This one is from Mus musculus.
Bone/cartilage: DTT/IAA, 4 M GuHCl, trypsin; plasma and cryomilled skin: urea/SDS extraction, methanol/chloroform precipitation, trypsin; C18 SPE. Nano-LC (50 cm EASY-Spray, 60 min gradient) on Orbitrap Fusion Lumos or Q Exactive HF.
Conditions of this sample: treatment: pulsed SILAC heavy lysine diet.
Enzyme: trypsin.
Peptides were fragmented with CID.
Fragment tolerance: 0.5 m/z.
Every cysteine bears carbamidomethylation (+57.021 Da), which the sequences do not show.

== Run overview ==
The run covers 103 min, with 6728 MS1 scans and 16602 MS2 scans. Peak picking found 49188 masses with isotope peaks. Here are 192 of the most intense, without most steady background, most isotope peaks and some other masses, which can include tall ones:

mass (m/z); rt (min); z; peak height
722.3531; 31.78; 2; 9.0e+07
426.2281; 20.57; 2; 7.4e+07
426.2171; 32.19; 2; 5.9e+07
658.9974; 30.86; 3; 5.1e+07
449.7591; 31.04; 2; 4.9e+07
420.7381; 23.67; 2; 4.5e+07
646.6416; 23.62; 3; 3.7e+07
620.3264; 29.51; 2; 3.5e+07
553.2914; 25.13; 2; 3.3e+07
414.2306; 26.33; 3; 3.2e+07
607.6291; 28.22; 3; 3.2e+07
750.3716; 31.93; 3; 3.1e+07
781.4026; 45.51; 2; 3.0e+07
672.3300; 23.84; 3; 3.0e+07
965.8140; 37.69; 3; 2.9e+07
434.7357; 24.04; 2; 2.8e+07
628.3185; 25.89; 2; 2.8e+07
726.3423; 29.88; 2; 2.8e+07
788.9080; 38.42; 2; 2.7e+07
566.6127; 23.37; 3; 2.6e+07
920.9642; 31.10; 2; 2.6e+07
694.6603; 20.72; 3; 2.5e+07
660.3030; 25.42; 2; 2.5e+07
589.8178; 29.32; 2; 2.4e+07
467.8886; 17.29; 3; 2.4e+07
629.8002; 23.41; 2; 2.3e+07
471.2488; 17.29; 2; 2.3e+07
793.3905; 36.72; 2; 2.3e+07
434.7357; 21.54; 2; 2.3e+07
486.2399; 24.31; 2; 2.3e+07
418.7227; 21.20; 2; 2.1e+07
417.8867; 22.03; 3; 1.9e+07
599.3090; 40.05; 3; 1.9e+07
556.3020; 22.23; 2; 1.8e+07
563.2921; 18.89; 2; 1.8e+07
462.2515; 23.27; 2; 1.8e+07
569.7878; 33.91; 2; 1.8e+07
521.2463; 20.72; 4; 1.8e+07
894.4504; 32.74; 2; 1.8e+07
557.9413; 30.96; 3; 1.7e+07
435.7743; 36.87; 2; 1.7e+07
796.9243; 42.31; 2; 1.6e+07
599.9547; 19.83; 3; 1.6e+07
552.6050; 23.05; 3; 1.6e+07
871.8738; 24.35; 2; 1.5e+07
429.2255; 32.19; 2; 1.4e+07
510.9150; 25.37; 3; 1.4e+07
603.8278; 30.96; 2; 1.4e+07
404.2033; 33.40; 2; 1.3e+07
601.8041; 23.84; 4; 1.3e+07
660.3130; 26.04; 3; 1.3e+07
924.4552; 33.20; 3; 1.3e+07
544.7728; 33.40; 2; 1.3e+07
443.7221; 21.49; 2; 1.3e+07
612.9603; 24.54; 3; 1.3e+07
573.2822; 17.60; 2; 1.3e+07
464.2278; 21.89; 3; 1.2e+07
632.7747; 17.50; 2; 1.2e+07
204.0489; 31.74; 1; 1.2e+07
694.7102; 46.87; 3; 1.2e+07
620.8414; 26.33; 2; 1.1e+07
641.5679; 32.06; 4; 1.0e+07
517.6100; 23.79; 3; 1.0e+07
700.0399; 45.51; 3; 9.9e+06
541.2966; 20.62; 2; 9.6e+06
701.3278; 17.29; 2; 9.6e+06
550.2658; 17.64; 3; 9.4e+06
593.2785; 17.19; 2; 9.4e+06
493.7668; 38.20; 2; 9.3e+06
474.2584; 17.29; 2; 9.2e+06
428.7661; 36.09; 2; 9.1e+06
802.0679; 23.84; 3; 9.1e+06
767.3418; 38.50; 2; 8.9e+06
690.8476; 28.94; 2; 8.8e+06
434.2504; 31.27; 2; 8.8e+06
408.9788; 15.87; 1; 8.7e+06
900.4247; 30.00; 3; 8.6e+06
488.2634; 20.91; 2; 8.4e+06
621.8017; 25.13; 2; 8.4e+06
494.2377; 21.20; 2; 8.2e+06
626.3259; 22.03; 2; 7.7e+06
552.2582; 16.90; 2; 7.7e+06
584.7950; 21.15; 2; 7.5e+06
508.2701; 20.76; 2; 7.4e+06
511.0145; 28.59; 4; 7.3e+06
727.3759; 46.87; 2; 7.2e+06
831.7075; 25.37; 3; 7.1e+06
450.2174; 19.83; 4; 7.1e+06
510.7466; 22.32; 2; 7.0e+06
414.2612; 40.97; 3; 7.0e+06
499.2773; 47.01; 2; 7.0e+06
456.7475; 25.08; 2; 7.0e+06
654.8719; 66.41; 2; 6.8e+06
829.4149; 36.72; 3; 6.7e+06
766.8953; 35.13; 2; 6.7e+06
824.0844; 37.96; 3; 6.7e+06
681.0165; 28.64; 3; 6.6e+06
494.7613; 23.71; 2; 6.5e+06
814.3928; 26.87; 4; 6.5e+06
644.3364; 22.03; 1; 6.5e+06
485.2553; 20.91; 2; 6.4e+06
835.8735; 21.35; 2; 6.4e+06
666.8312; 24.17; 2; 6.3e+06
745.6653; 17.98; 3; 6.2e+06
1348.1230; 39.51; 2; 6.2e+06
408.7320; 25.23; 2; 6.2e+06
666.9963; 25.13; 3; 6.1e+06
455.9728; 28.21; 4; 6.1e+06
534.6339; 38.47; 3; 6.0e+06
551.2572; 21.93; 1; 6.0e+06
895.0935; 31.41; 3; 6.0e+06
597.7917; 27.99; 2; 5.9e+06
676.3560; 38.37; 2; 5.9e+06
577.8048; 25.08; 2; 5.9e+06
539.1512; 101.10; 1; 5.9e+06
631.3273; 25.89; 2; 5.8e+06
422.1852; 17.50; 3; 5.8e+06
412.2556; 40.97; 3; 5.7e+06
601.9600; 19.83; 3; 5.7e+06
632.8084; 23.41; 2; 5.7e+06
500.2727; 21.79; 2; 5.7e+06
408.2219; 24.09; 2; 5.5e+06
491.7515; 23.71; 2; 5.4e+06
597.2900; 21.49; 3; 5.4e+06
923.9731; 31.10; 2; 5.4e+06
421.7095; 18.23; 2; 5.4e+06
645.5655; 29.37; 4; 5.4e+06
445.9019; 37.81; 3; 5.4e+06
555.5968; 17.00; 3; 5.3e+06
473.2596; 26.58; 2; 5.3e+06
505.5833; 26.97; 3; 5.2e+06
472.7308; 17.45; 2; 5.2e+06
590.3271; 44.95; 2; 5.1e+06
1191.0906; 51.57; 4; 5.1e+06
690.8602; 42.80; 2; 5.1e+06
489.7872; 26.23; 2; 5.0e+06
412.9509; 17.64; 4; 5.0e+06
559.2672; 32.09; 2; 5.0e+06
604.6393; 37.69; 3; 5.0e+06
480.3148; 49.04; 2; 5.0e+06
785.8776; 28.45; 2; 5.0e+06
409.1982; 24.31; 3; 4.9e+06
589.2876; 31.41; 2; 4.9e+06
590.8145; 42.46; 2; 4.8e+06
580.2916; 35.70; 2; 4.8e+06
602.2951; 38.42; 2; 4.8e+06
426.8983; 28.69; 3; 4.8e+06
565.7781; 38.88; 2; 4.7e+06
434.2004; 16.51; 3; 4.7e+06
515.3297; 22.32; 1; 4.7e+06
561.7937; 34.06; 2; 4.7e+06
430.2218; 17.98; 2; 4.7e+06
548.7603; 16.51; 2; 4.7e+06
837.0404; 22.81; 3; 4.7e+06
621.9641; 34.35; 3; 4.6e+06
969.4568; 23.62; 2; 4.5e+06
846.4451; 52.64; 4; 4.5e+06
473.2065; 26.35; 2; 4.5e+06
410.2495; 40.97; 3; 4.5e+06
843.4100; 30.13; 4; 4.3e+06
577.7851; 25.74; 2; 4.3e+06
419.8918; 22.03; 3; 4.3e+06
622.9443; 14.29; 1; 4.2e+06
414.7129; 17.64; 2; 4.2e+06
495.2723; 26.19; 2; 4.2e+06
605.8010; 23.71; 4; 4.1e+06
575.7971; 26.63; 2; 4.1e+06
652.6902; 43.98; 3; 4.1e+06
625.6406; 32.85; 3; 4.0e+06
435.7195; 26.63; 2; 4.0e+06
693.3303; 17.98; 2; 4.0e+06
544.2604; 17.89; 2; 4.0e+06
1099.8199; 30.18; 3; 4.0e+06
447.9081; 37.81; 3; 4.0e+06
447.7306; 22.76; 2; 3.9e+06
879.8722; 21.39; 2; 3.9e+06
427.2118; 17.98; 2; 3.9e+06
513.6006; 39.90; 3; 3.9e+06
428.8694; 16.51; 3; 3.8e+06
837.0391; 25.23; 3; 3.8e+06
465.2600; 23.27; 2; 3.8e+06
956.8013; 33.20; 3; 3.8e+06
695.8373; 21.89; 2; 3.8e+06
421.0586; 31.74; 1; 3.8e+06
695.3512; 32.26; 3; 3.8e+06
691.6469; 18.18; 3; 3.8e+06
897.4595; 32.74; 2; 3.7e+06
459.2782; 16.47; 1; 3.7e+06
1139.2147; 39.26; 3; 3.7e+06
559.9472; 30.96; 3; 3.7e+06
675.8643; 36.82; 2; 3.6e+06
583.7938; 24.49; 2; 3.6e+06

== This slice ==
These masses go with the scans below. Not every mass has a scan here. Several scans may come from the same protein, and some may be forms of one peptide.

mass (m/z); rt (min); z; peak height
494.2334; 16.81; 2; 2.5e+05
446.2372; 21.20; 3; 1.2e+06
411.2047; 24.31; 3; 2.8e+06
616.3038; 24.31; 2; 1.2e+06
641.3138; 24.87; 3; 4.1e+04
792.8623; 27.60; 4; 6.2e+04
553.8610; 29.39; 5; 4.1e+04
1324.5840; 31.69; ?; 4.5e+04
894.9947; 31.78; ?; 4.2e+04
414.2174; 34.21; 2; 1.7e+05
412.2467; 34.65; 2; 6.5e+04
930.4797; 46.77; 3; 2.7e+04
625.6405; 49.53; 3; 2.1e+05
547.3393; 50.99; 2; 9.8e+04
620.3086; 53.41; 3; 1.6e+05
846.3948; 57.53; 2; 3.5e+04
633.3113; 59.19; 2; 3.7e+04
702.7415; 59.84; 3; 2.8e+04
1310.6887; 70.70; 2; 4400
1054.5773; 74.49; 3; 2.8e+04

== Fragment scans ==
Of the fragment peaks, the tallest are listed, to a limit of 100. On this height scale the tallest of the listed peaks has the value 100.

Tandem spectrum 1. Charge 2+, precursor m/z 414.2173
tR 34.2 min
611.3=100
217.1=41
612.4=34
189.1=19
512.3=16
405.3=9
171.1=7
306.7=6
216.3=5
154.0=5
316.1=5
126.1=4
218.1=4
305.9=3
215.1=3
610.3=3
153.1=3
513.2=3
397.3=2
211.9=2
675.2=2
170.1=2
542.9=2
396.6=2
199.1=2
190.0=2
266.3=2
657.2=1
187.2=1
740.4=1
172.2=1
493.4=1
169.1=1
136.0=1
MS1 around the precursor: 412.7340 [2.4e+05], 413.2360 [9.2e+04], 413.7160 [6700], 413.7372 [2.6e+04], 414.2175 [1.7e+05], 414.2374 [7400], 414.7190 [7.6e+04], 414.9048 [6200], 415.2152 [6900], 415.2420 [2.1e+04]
Shortlist:
- SEVDMLK[+6.0201]	very high, 99%
Source protein: Annexin A2 (Anxa2, P07356)
Peaks accounted for: y1 153.1, y3 397.3, y4 512.3, y5 611.3, b2 217.1, b3 316.1, b6 675.2, b6-H2O 657.2, a2 189.1, prec-H2O++ 405.3, y4 13C 513.2, y5 13C 612.4

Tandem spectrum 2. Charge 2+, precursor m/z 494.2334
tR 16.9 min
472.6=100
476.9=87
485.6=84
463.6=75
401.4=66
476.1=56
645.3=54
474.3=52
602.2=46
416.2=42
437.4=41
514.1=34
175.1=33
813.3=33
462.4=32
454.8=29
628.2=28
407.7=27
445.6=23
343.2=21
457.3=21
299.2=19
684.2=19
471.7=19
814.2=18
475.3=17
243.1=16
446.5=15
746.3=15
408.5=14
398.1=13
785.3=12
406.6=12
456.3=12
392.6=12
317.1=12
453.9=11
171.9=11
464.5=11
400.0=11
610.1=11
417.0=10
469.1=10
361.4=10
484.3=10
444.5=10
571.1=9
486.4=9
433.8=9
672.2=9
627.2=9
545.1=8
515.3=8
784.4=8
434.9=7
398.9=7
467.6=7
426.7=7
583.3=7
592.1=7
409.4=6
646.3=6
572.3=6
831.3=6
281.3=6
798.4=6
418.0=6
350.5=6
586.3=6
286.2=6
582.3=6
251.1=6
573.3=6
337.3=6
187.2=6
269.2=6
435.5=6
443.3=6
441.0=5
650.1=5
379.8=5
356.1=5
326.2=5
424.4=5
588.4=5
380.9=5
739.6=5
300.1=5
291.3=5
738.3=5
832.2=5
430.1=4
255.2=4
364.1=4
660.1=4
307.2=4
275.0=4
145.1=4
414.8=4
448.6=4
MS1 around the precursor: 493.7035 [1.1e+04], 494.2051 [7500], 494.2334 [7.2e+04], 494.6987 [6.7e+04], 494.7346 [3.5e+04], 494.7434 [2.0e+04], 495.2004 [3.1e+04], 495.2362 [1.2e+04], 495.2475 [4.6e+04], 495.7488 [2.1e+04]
Shortlist:
- GERGNP[+15.9949]GER	high, 90%
Source protein: Collagen alpha-2(V) chain (Col5a2, Q3U962)
Peaks accounted for: y1 175.1, y4 474.3, y5 588.4, y6 645.3, y7++ 401.4, b3 343.2, b4 400.0, b5 514.1, b6 627.2, b7 684.2, b8 813.3, y7-NH3 784.4, b3-NH3 326.2, b6-NH3 610.1, prec-H2O++ 485.6, y4 13C 475.3, b5 13C 515.3, y6 13C 646.3, b8 13C 814.2

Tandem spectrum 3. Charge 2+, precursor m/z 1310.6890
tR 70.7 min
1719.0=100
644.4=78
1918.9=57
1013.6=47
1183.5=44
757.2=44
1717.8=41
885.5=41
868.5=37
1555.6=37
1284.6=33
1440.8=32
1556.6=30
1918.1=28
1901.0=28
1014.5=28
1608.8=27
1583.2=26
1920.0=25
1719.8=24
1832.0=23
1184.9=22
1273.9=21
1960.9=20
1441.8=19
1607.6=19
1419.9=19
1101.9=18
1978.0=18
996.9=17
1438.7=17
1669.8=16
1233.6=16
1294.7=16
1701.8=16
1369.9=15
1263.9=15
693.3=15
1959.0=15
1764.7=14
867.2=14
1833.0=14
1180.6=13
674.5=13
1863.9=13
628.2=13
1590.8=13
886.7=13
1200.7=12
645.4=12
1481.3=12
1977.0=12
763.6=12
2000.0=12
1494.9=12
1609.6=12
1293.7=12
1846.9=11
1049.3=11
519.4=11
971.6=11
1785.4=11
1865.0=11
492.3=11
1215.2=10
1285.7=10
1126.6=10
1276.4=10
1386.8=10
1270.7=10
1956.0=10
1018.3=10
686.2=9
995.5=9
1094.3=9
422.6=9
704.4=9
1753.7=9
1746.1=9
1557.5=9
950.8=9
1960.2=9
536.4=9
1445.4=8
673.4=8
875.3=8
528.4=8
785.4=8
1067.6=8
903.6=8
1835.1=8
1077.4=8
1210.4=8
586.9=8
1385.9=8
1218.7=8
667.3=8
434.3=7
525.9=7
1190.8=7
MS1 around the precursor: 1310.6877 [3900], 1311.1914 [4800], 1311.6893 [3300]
Shortlist:
- GSQAFLVSIYNEQGIQQLGLELGR	high, 90%
Source protein: Collagen alpha-1(V) chain (Col5a1, O88207)
Peaks accounted for: y6 644.4, y7 757.2, y8 885.5, y9 1013.6, y10 1126.6, y11 1183.5, y13 1440.8, y15 1717.8, y17 1918.1, b9 903.6, b11 1180.6, b15 1607.6, b17 1863.9, b18 1977.0, y8-NH3 868.5, y9-H2O 995.5, y12-NH3 1294.7, y17-NH3 1901.0, y18-NH3 2000.0, b15-NH3 1590.8, b17-NH3 1846.9, b18-H2O 1959.0, y6 13C 645.4, y9 13C 1014.5, y13 13C 1441.8, b17 13C 1865.0, b18-H2O 13C 1960.2, b18 13C 1978.0

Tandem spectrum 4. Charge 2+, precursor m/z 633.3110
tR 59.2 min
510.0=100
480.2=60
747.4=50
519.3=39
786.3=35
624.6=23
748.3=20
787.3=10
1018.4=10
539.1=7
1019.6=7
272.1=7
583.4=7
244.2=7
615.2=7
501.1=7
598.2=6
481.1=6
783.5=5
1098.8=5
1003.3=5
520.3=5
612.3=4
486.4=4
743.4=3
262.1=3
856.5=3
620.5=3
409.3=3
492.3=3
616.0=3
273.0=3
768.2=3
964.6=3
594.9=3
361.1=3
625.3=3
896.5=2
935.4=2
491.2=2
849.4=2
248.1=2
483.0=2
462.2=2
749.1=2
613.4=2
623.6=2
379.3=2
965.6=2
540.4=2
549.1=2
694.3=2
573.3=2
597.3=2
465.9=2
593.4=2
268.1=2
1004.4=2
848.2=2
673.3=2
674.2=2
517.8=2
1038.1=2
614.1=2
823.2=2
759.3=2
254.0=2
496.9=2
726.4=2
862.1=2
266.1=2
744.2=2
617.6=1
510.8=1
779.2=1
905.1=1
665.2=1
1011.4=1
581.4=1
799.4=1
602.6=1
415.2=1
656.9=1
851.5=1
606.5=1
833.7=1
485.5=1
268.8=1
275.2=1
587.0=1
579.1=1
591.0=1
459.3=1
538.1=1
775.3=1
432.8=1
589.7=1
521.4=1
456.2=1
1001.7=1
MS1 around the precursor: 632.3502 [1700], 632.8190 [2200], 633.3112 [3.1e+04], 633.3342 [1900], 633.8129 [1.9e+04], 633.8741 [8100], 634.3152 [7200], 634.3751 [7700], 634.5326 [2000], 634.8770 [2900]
Shortlist: no confident match

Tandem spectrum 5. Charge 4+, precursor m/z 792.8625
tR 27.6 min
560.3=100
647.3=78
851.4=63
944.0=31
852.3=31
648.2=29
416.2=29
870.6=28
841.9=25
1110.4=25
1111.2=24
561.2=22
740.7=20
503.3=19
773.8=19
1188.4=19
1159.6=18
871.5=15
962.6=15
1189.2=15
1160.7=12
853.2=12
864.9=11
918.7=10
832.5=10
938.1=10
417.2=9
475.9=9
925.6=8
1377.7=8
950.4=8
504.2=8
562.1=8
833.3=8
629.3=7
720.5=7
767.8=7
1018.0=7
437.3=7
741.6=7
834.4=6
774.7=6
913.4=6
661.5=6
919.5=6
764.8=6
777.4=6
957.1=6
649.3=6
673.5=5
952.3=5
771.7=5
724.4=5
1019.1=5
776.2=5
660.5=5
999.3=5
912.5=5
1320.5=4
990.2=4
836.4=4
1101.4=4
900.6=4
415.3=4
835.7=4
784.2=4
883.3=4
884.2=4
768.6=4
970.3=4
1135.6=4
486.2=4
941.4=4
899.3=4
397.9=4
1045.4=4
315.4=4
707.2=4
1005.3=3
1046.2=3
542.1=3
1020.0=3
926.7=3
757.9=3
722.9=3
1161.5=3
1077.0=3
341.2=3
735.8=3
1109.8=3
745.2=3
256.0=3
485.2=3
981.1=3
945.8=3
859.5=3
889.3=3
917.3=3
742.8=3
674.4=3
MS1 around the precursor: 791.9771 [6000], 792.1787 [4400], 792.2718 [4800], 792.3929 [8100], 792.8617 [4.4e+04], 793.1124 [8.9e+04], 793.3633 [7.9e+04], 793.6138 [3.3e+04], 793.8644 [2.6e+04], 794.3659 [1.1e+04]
Shortlist:
- GPEGPPGKP[+15.9949]GEDGEP[+15.9949]GRNGNTGEVGFSGSP[+15.9949]GAR	low, 55%
- GPEGPP[+15.9949]GKPGEDGEP[+15.9949]GRNGNTGEVGFSGSP[+15.9949]GAR	very low, 10%
Positional isomers that this scan does not fully resolve.
Source protein: Collagen alpha-2(V) chain (Col5a2, Q3U962), if the peptide is right
Peaks accounted for, assuming the first: y4 416.2, y5 503.3, y6 560.3, y7 647.3, y9 851.4, y10 950.4, y10++ 475.9, y21++ 1018.0, y30+++ 962.6, b4 341.2, b8 720.5, b14 1320.5, b22++ 1045.4, b23++ 1110.4, b23+++ 740.7, b25++ 1188.4, b27+++ 870.6, b29+++ 918.7, y5-H2O 485.2, y5-NH3 486.2, y7-H2O 629.3, b24++ or y24-H2O++ 1159.6, y5 13C 504.2, y6 13C 561.2, y7 13C 648.2, y9 13C 852.3

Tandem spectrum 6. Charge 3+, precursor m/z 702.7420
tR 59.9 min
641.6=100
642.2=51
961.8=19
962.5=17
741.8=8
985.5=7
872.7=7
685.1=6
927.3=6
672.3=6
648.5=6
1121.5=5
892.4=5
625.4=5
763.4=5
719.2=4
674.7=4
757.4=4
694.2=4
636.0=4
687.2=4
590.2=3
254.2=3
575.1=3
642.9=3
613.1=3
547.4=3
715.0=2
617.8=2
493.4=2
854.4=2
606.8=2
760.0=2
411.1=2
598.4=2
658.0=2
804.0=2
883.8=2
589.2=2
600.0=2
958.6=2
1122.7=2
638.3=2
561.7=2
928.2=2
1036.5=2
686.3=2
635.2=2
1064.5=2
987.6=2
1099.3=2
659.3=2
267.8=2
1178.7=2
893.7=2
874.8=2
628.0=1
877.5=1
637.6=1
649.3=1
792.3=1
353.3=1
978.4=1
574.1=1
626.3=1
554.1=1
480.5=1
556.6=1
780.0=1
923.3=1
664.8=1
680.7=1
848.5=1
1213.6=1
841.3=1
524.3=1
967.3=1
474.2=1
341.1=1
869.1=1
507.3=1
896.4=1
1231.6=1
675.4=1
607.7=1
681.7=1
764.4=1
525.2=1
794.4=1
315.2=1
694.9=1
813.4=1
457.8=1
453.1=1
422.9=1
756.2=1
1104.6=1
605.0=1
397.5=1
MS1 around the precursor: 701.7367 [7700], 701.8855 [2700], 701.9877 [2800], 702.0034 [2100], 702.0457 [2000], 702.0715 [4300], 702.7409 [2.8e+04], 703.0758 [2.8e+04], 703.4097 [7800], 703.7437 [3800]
Shortlist:
- ALPELTK[+6.0201]LLNDEDPVVVTK[+6.0201]	very high, 99%
Source protein: Junction plakoglobin (Jup, Q02257)
Peaks accounted for: y6 648.5, y7 763.4, y8 892.4, y10 1121.5, y11++ 617.8, y12++ 674.7, y17++ 961.8, y17+++ 641.6, b4 411.1, b6 625.4, b8 872.7, b9 985.5, b9++ 493.4, b12++ 672.3, b6 13C 626.3, y6 13C 649.3, y7 13C 764.4, y10 13C 1122.7

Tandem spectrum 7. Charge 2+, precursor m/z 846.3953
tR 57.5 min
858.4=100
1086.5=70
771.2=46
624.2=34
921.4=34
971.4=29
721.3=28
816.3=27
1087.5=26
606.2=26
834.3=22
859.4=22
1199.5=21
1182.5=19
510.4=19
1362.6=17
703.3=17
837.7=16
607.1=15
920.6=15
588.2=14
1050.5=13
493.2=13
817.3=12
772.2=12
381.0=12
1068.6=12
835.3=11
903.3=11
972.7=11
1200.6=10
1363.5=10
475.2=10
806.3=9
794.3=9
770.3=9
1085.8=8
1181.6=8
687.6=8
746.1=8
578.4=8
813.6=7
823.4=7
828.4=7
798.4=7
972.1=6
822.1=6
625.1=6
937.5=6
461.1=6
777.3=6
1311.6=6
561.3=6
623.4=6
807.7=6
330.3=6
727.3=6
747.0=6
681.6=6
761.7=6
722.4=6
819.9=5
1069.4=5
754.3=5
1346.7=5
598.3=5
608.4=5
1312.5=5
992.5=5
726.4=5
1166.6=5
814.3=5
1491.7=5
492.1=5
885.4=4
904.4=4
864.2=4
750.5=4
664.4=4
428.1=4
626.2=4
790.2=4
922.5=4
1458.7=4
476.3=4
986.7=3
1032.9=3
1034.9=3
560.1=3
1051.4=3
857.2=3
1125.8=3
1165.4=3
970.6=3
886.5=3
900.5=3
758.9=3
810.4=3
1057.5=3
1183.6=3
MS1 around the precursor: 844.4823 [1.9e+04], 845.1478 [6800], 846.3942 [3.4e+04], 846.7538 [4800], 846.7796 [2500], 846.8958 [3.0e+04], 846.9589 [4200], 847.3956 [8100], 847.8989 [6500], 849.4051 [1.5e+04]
Shortlist:
- SLEYLDLSFNQ[+0.9840]M[+15.9949]SK	moderate, 80%
- SLEYLDLSFN[+0.9840]QM[+15.9949]SK	very low, 20%
Positional isomers that this scan does not fully resolve.
Source protein: Lumican (Lum, P51885)
Peaks accounted for, assuming the first: y3 381.0, y4 510.4, y5 624.2, y6 771.2, y7 858.4, y8 971.4, y9 1086.5, y10 1199.5, y11 1362.6, y12 1491.7, b3 330.3, b4 493.2, b6 721.3, b7 834.3, b8 921.4, b9 1068.6, b10 1182.5, b11 1311.6, b12 1458.7, y6-NH3 754.3, y10-H2O 1181.6, b4-H2O 475.2, b5-H2O 588.2, b6-H2O 703.3, b7-H2O 816.3, b9-H2O 1050.5, b10-NH3 1165.4, b5 or y5-H2O 606.2, prec-H2O++ 837.7, b4-H2O 13C 476.3, y5 13C 625.1, b6 13C 722.4, y6 13C 772.2, b7-H2O 13C 817.3, b7 13C 835.3, y7 13C 859.4, b8 13C 922.5, b9-H2O 13C 1051.4, y9 13C 1087.5, b10 13C 1183.6, y10 13C 1200.6, b11 13C 1312.5, y11 13C 1363.5

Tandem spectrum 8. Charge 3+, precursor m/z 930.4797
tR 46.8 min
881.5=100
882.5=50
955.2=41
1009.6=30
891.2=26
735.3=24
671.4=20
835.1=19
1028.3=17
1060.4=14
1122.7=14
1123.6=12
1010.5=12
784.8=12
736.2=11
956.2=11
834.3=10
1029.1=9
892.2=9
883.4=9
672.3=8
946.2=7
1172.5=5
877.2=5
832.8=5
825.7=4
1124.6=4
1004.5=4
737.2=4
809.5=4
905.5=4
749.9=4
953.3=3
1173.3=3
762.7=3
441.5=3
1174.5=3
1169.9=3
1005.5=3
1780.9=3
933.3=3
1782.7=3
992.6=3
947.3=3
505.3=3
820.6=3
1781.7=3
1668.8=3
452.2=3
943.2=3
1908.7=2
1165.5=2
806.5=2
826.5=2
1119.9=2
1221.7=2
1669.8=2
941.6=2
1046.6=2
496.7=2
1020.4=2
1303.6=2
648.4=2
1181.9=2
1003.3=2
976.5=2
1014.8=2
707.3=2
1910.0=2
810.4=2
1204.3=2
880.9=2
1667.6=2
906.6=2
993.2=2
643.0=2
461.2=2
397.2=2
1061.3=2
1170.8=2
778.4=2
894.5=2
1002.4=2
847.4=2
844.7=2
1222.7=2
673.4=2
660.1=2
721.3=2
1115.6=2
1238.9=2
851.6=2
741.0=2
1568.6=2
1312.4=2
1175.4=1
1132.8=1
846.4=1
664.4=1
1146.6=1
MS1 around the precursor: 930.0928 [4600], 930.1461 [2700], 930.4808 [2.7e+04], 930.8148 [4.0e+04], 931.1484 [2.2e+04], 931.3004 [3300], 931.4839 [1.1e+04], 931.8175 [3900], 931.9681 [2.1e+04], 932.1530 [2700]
Shortlist:
- GEAGHP[+15.9949]GLP[+15.9949]GPP[+15.9949]GPP[+15.9949]GEVIQPLPIQASR	moderate, 65%
- GEAGHP[+15.9949]GLP[+15.9949]GPP[+15.9949]GP[+15.9949]PGEVIQPLPIQASR	very low, 5%
Positional isomers that this scan does not fully resolve.
Source protein: Collagen alpha-1(V) chain (Col5a1, O88207), if the peptide is right
Peaks accounted for, assuming the first: y6 671.4, y8 881.5, y9 1009.6, y9++ 505.3, y10 1122.7, y11 1221.7, y15++ 809.5, y18++ 943.2, y20++ 1028.3, b5 452.2, b8 735.3, b10 905.5, b11 1002.4, b13 1172.5, b17++ 784.8, b18++ 834.3, b19 1780.9, b19++ 891.2, b20++ 955.2, b22++ 1060.4, y9-NH3 992.6, a8 707.3, y6 13C 672.3, b8 13C 736.2, y8 13C 882.5, b10 13C 906.6, y9 13C 1010.5, y10 13C 1123.6, y11 13C 1222.7

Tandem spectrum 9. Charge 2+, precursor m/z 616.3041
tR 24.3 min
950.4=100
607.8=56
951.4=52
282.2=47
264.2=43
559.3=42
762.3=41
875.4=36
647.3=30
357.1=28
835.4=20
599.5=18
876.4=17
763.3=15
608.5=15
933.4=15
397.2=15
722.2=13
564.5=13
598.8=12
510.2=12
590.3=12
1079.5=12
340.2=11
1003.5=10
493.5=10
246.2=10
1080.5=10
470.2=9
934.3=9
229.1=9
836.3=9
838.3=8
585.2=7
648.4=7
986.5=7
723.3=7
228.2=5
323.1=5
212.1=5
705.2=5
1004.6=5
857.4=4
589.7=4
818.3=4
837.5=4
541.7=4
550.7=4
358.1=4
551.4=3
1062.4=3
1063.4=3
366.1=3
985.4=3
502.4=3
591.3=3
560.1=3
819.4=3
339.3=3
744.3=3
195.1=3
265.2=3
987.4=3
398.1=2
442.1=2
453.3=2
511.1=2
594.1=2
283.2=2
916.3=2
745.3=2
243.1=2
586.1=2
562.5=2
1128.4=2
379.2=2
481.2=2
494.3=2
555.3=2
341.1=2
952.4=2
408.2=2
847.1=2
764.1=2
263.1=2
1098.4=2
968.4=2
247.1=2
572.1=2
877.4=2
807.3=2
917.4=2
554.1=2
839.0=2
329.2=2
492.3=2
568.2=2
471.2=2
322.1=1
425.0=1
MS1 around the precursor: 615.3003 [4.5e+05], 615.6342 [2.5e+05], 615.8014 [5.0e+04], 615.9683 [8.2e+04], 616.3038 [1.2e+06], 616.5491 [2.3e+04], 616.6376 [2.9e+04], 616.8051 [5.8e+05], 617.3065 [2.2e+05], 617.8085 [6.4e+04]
Shortlist:
- NNQIDHIDEK[+6.0201]	very high, 99%
Source protein: Lumican (Lum, P51885)
Peaks accounted for: y2 282.2, y3 397.2, y4 510.2, y5 647.3, y6 762.3, y7 875.4, y8 1003.5, y8++ 502.4, y9++ 559.3, b2 229.1, b3 357.1, b4 470.2, b5 585.2, b6 722.2, b7 835.4, b8 950.4, b9 1079.5, y2-H2O 264.2, y6-H2O 744.3, y7-H2O 857.4, y8-H2O 985.4, y8-NH3 986.5, b2-NH3 212.1, b3-H2O 339.3, b3-NH3 340.2, b4-NH3 453.3, b6-NH3 705.2, b7-NH3 818.3, b8-NH3 933.4, b9-NH3 1062.4, a4 442.1, b3 13C 358.1, y3 13C 398.1, b4 13C 471.2, y4 13C 511.1, b5 13C 586.1, y5 13C 648.4, b6 13C 723.3, y6 13C 763.3, b7 13C 836.3, y7 13C 876.4, b8-NH3 13C 934.3, b8 13C 951.4, y8-NH3 13C 987.4, y8 13C 1004.6, b9 13C 1080.5

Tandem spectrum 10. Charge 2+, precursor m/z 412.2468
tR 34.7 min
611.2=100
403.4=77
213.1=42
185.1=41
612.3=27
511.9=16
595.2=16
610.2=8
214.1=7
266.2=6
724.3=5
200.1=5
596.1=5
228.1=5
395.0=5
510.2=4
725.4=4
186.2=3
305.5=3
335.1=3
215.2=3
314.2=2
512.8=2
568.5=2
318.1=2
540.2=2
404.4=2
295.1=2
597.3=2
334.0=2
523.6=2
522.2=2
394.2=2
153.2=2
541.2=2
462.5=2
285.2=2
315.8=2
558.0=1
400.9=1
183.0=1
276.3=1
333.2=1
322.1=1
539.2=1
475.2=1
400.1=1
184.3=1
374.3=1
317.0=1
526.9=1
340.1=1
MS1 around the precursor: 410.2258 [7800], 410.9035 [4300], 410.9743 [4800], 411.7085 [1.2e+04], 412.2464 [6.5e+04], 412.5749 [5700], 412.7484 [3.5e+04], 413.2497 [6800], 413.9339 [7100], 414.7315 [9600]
Shortlist:
- VLTDELK[+6.0201]	very high, 99%
Source protein: Transforming growth factor-beta-induced protein ig-h3 (Tgfbi, P82198)
Peaks accounted for: y2 266.2, y3 395.0, y4 510.2, y5 611.2, y6 724.3, b2 213.1, b3 314.2, b5-H2O 540.2, a2 185.1, prec-H2O++ 403.4, y5 13C 612.3

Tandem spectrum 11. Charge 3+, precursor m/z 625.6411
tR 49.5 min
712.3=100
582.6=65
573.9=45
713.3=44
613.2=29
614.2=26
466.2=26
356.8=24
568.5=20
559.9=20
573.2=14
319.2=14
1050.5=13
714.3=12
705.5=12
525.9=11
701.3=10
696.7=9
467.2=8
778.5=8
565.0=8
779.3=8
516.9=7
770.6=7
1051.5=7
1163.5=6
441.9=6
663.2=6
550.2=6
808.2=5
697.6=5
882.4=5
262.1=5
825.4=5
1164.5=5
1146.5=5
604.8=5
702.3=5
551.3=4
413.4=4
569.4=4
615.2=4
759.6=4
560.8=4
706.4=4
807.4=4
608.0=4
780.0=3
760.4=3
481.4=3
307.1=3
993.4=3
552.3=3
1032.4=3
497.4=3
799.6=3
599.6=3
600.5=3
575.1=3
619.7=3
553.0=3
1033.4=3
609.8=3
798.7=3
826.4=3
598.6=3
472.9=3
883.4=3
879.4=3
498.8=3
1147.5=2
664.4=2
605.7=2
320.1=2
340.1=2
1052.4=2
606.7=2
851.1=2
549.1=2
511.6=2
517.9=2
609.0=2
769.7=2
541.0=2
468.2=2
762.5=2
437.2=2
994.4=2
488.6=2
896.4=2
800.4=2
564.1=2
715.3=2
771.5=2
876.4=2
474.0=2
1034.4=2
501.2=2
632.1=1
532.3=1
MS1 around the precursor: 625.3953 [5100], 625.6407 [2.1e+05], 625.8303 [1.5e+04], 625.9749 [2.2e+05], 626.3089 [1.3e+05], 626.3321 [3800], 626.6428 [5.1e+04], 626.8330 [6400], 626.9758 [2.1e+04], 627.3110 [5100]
Shortlist:
- SDHPIIDTNGIVM[+15.9949]FGSR	very high, 99%
Source protein: Collagen alpha-1(V) chain (Col5a1, O88207)
Peaks accounted for: y2 262.1, y3 319.2, y4 466.2, y5 613.2, y6 712.3, y6++ 356.8, y7 825.4, y8 882.4, y9++ 498.8, b3 340.1, b4 437.2, b5 550.2, b8 879.4, b9 993.4, b10 1050.5, b10++ 525.9, b11 1163.5, b11++ 582.6, b13++ 705.5, b11-H2O++ 573.2, b13-H2O++ or b13-NH3++ 696.7, y4 13C 467.2, y6 13C 713.3, y7 13C 826.4, y8 13C 883.4, b9 13C 994.4, b10 13C 1051.5, b11 13C 1164.5

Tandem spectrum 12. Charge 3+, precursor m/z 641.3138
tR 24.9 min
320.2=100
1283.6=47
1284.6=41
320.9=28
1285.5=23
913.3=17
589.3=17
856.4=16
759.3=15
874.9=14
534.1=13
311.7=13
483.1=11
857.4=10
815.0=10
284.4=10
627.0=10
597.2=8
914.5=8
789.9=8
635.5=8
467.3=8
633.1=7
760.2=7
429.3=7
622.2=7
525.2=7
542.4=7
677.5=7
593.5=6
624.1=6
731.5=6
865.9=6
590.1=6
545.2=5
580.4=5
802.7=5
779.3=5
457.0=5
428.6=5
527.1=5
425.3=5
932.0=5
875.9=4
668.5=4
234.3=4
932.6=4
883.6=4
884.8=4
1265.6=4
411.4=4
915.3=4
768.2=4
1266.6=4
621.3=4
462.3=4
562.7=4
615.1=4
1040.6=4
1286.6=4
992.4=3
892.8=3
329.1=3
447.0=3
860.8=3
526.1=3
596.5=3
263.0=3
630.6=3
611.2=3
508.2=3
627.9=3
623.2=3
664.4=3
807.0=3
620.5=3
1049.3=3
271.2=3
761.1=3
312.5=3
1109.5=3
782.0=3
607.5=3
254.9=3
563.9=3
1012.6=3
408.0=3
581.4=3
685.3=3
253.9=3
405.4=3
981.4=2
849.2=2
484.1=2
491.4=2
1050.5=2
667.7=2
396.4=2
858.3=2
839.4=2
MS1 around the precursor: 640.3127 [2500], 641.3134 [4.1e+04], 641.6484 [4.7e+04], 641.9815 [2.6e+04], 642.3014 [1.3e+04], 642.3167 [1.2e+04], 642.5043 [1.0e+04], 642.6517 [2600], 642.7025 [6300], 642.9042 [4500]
Shortlist:
- RGPRGDP[+15.9949]GTVGPP[+15.9949]GPMGER	moderate, 65%
- RGPRGDP[+15.9949]GTVGPPGPM[+15.9949]GER	very low, 10%
Positional isomers that this scan does not fully resolve.
Source protein: Collagen alpha-2(V) chain (Col5a2, Q3U962), if the peptide is right
Peaks accounted for, assuming the first: y5 589.3, y7 759.3, y8 856.4, y9 913.3, y13 1283.6, b4 467.3, b6++ 320.2, b11++ 534.1, y8-NH3 839.4, b6-H2O 621.3, y5 13C 590.1, y7 13C 760.2, y8 13C 857.4, y9 13C 914.5, y13 13C 1284.6

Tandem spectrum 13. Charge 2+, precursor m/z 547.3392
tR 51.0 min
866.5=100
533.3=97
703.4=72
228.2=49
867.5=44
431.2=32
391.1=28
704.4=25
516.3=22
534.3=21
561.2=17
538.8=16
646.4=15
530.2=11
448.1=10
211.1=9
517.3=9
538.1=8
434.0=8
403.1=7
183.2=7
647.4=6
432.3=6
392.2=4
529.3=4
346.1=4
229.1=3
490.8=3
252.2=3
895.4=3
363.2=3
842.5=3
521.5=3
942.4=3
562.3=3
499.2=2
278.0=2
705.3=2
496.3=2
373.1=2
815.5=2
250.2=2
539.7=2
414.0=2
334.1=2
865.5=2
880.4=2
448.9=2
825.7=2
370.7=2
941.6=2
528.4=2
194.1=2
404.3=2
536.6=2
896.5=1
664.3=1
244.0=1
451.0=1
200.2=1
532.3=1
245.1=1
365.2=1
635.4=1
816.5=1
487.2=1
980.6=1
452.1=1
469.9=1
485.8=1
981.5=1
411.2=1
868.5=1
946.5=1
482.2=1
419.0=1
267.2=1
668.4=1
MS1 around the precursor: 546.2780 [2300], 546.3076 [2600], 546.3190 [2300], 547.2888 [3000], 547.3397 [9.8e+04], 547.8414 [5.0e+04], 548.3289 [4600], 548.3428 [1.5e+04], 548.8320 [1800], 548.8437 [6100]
Shortlist:
- LNYGIPAIVK[+6.0201]	very high, 99%
Source protein: Junction plakoglobin (Jup, Q02257)
Peaks accounted for: y2 252.2, y5 533.3, y6 646.4, y7 703.4, y8 866.5, y9++ 490.8, b2 228.2, b3 391.1, b4 448.1, b5 561.2, b8 842.5, y5-NH3 516.3, b2-NH3 211.1, b3-H2O 373.1, b4-NH3 431.2, a3 363.2, prec-H2O++ 538.1, b3 13C 392.2, b4-NH3 13C 432.3, y5-NH3 13C 517.3, y5 13C 534.3, b5 13C 562.3, y6 13C 647.4, y7 13C 704.4, y8 13C 867.5

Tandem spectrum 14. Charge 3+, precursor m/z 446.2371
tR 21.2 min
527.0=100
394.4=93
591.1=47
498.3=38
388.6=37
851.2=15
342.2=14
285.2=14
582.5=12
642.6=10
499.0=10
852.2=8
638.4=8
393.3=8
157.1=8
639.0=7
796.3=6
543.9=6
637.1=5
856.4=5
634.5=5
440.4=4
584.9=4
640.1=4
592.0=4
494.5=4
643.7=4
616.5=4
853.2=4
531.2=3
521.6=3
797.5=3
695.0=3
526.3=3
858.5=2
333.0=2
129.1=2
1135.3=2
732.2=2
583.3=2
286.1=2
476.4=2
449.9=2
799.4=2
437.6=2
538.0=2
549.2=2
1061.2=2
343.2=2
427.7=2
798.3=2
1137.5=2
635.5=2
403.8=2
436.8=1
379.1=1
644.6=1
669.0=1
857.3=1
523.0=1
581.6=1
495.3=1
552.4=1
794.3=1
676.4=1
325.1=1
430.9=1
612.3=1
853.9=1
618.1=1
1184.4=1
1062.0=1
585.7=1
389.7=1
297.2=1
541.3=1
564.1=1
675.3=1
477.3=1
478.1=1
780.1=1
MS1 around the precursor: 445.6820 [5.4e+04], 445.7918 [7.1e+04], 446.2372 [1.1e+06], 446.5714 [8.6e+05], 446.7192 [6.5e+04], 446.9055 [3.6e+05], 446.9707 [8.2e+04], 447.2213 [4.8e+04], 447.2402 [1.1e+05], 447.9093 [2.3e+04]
Shortlist: no reliable match

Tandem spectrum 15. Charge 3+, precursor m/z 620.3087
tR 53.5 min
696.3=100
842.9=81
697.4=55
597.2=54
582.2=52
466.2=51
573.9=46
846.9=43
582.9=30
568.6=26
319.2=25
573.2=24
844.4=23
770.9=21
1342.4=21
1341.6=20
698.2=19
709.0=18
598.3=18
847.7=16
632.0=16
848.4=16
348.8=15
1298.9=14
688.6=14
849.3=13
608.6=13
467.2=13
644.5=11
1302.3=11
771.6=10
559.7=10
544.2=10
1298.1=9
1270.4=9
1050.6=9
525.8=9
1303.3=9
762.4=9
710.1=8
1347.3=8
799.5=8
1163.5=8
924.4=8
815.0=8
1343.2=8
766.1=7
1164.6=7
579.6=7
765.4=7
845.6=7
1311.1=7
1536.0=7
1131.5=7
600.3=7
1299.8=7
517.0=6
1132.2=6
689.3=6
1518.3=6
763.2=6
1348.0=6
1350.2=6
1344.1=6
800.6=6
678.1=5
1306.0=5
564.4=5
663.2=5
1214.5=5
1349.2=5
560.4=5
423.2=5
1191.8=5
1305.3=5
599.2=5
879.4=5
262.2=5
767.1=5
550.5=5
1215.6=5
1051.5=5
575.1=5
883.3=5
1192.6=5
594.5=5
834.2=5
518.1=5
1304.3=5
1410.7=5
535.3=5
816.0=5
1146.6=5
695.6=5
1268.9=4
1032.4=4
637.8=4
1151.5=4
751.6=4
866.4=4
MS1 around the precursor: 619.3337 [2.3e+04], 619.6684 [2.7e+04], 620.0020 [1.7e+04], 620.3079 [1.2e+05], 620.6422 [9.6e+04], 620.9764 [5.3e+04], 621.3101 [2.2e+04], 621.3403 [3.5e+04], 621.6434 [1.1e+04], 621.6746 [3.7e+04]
Against scan 11, the neutral mass is about 16.00 Da lighter. Shared peaks include scan 11's b8, b10, b10++, b11, b11++, y2, y3 and y4. Moved by the same mass, divided by the ion's charge: that scan's y5 to 597.2, y6 to 696.3, y6++ to 348.8, y8 to 866.4.
Shortlist:
- SDHPIIDTNGIVMFGSR	very high, 99%
Source protein: Collagen alpha-1(V) chain (Col5a1, O88207)
Peaks accounted for: y2 262.2, y3 319.2, y4 466.2, y5 597.2, y6 696.3, y6++ 348.8, y8 866.4, b6 663.2, b8 879.4, b10 1050.6, b10++ 525.8, b11 1163.5, b11++ 582.2, b12++ 632.0, b14++ 770.9, b15++ 799.5, b16++ 842.9, y8-H2O 848.4, b10-H2O 1032.4, b11-H2O++ 573.2, b13-H2O++ 688.6, y4 13C 467.2, y5 13C 598.3, b10 13C 1051.5, b11 13C 1164.6

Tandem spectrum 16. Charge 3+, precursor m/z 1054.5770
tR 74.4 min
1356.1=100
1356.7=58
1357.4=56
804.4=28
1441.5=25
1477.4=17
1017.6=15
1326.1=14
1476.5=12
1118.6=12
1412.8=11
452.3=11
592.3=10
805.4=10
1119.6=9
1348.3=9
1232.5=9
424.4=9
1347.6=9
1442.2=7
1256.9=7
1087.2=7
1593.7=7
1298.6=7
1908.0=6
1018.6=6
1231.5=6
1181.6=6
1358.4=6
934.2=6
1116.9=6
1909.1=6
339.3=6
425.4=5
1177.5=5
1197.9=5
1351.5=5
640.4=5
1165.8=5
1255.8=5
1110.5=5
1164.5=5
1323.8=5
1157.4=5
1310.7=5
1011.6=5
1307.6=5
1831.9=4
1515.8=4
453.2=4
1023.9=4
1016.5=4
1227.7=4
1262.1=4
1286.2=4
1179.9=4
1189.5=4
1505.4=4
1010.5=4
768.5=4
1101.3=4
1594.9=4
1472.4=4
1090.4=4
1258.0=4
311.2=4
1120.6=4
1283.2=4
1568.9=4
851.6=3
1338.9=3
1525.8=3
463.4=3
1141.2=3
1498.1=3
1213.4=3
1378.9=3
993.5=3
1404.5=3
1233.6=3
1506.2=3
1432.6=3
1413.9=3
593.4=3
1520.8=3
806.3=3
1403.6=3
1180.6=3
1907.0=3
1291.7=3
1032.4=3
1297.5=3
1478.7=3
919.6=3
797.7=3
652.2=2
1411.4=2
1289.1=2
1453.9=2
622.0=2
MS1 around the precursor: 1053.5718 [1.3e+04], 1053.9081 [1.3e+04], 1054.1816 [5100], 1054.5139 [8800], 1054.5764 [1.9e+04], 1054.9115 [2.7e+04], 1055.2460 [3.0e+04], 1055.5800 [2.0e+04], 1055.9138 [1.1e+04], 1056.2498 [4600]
Shortlist:
- LPAGLPTSLLTLYLDNNK[+6.0201]ISNIPDEYFK[+6.0201]	very high, 99%
Source protein: Lumican (Lum, P51885)
Peaks accounted for: y3 463.4, y4 592.3, y6 804.4, y9 1118.6, y10 1231.5, y13 1593.7, y21++ 1256.9, y23++ 1356.1, y26++ 1476.5, b4 339.3, b5 452.3, b14 1453.9, b15 1568.9, b22++ 1179.9, b27++ 1505.4, y11-H2O 1347.6, a5 424.4, b5 13C 453.2, y4 13C 593.4, y6 13C 805.4, y9 13C 1119.6, y13 13C 1594.9

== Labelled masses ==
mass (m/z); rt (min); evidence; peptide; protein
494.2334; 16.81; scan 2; GERGNP[+15.9949]GER; Col5a2
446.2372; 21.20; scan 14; unknown; -
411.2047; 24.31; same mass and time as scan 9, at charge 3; NNQIDHIDEK[+6.0201]; Lum
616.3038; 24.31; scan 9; NNQIDHIDEK[+6.0201]; Lum
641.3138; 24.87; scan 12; RGPRGDP[+15.9949]GTVGPP[+15.9949]GPMGER (uncertain); Col5a2, if the peptide is right
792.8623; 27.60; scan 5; GPEGPPGKP[+15.9949]GEDGEP[+15.9949]GRNGNTGEVGFSGSP[+15.9949]GAR (uncertain); Col5a2, if the peptide is right
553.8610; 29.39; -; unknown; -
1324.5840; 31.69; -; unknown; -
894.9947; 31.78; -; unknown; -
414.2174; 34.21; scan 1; SEVDMLK[+6.0201]; Anxa2
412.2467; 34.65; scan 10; VLTDELK[+6.0201]; Tgfbi
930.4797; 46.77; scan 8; GEAGHP[+15.9949]GLP[+15.9949]GPP[+15.9949]GPP[+15.9949]GEVIQPLPIQASR (uncertain); Col5a1, if the peptide is right
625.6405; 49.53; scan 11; SDHPIIDTNGIVM[+15.9949]FGSR; Col5a1
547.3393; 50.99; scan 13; LNYGIPAIVK[+6.0201]; Jup
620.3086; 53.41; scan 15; SDHPIIDTNGIVMFGSR; Col5a1
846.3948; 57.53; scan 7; SLEYLDLSFNQ[+0.9840]M[+15.9949]SK (site uncertain); Lum
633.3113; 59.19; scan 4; unknown; -
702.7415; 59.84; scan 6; ALPELTK[+6.0201]LLNDEDPVVVTK[+6.0201]; Jup
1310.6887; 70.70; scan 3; GSQAFLVSIYNEQGIQQLGLELGR; Col5a1
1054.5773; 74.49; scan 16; LPAGLPTSLLTLYLDNNK[+6.0201]ISNIPDEYFK[+6.0201]; Lum

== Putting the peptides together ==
- Scans 3, 11 and 15: 2 peptides of Collagen alpha-1(V) chain (Col5a1, O88207). These scans cover residues 111-134 and 194-210 of its 1838 residues. Scan 8 may belong here too.
- Scans 6 and 13: 2 peptides of Junction plakoglobin (Jup, Q02257). These scans cover residues 143-161 and 478-487 of its 745 residues.
- Scans 7, 9 and 16: 3 peptides of Lumican (Lum, P51885). These scans cover residues 75-84 and 185-226 of its 338 residues.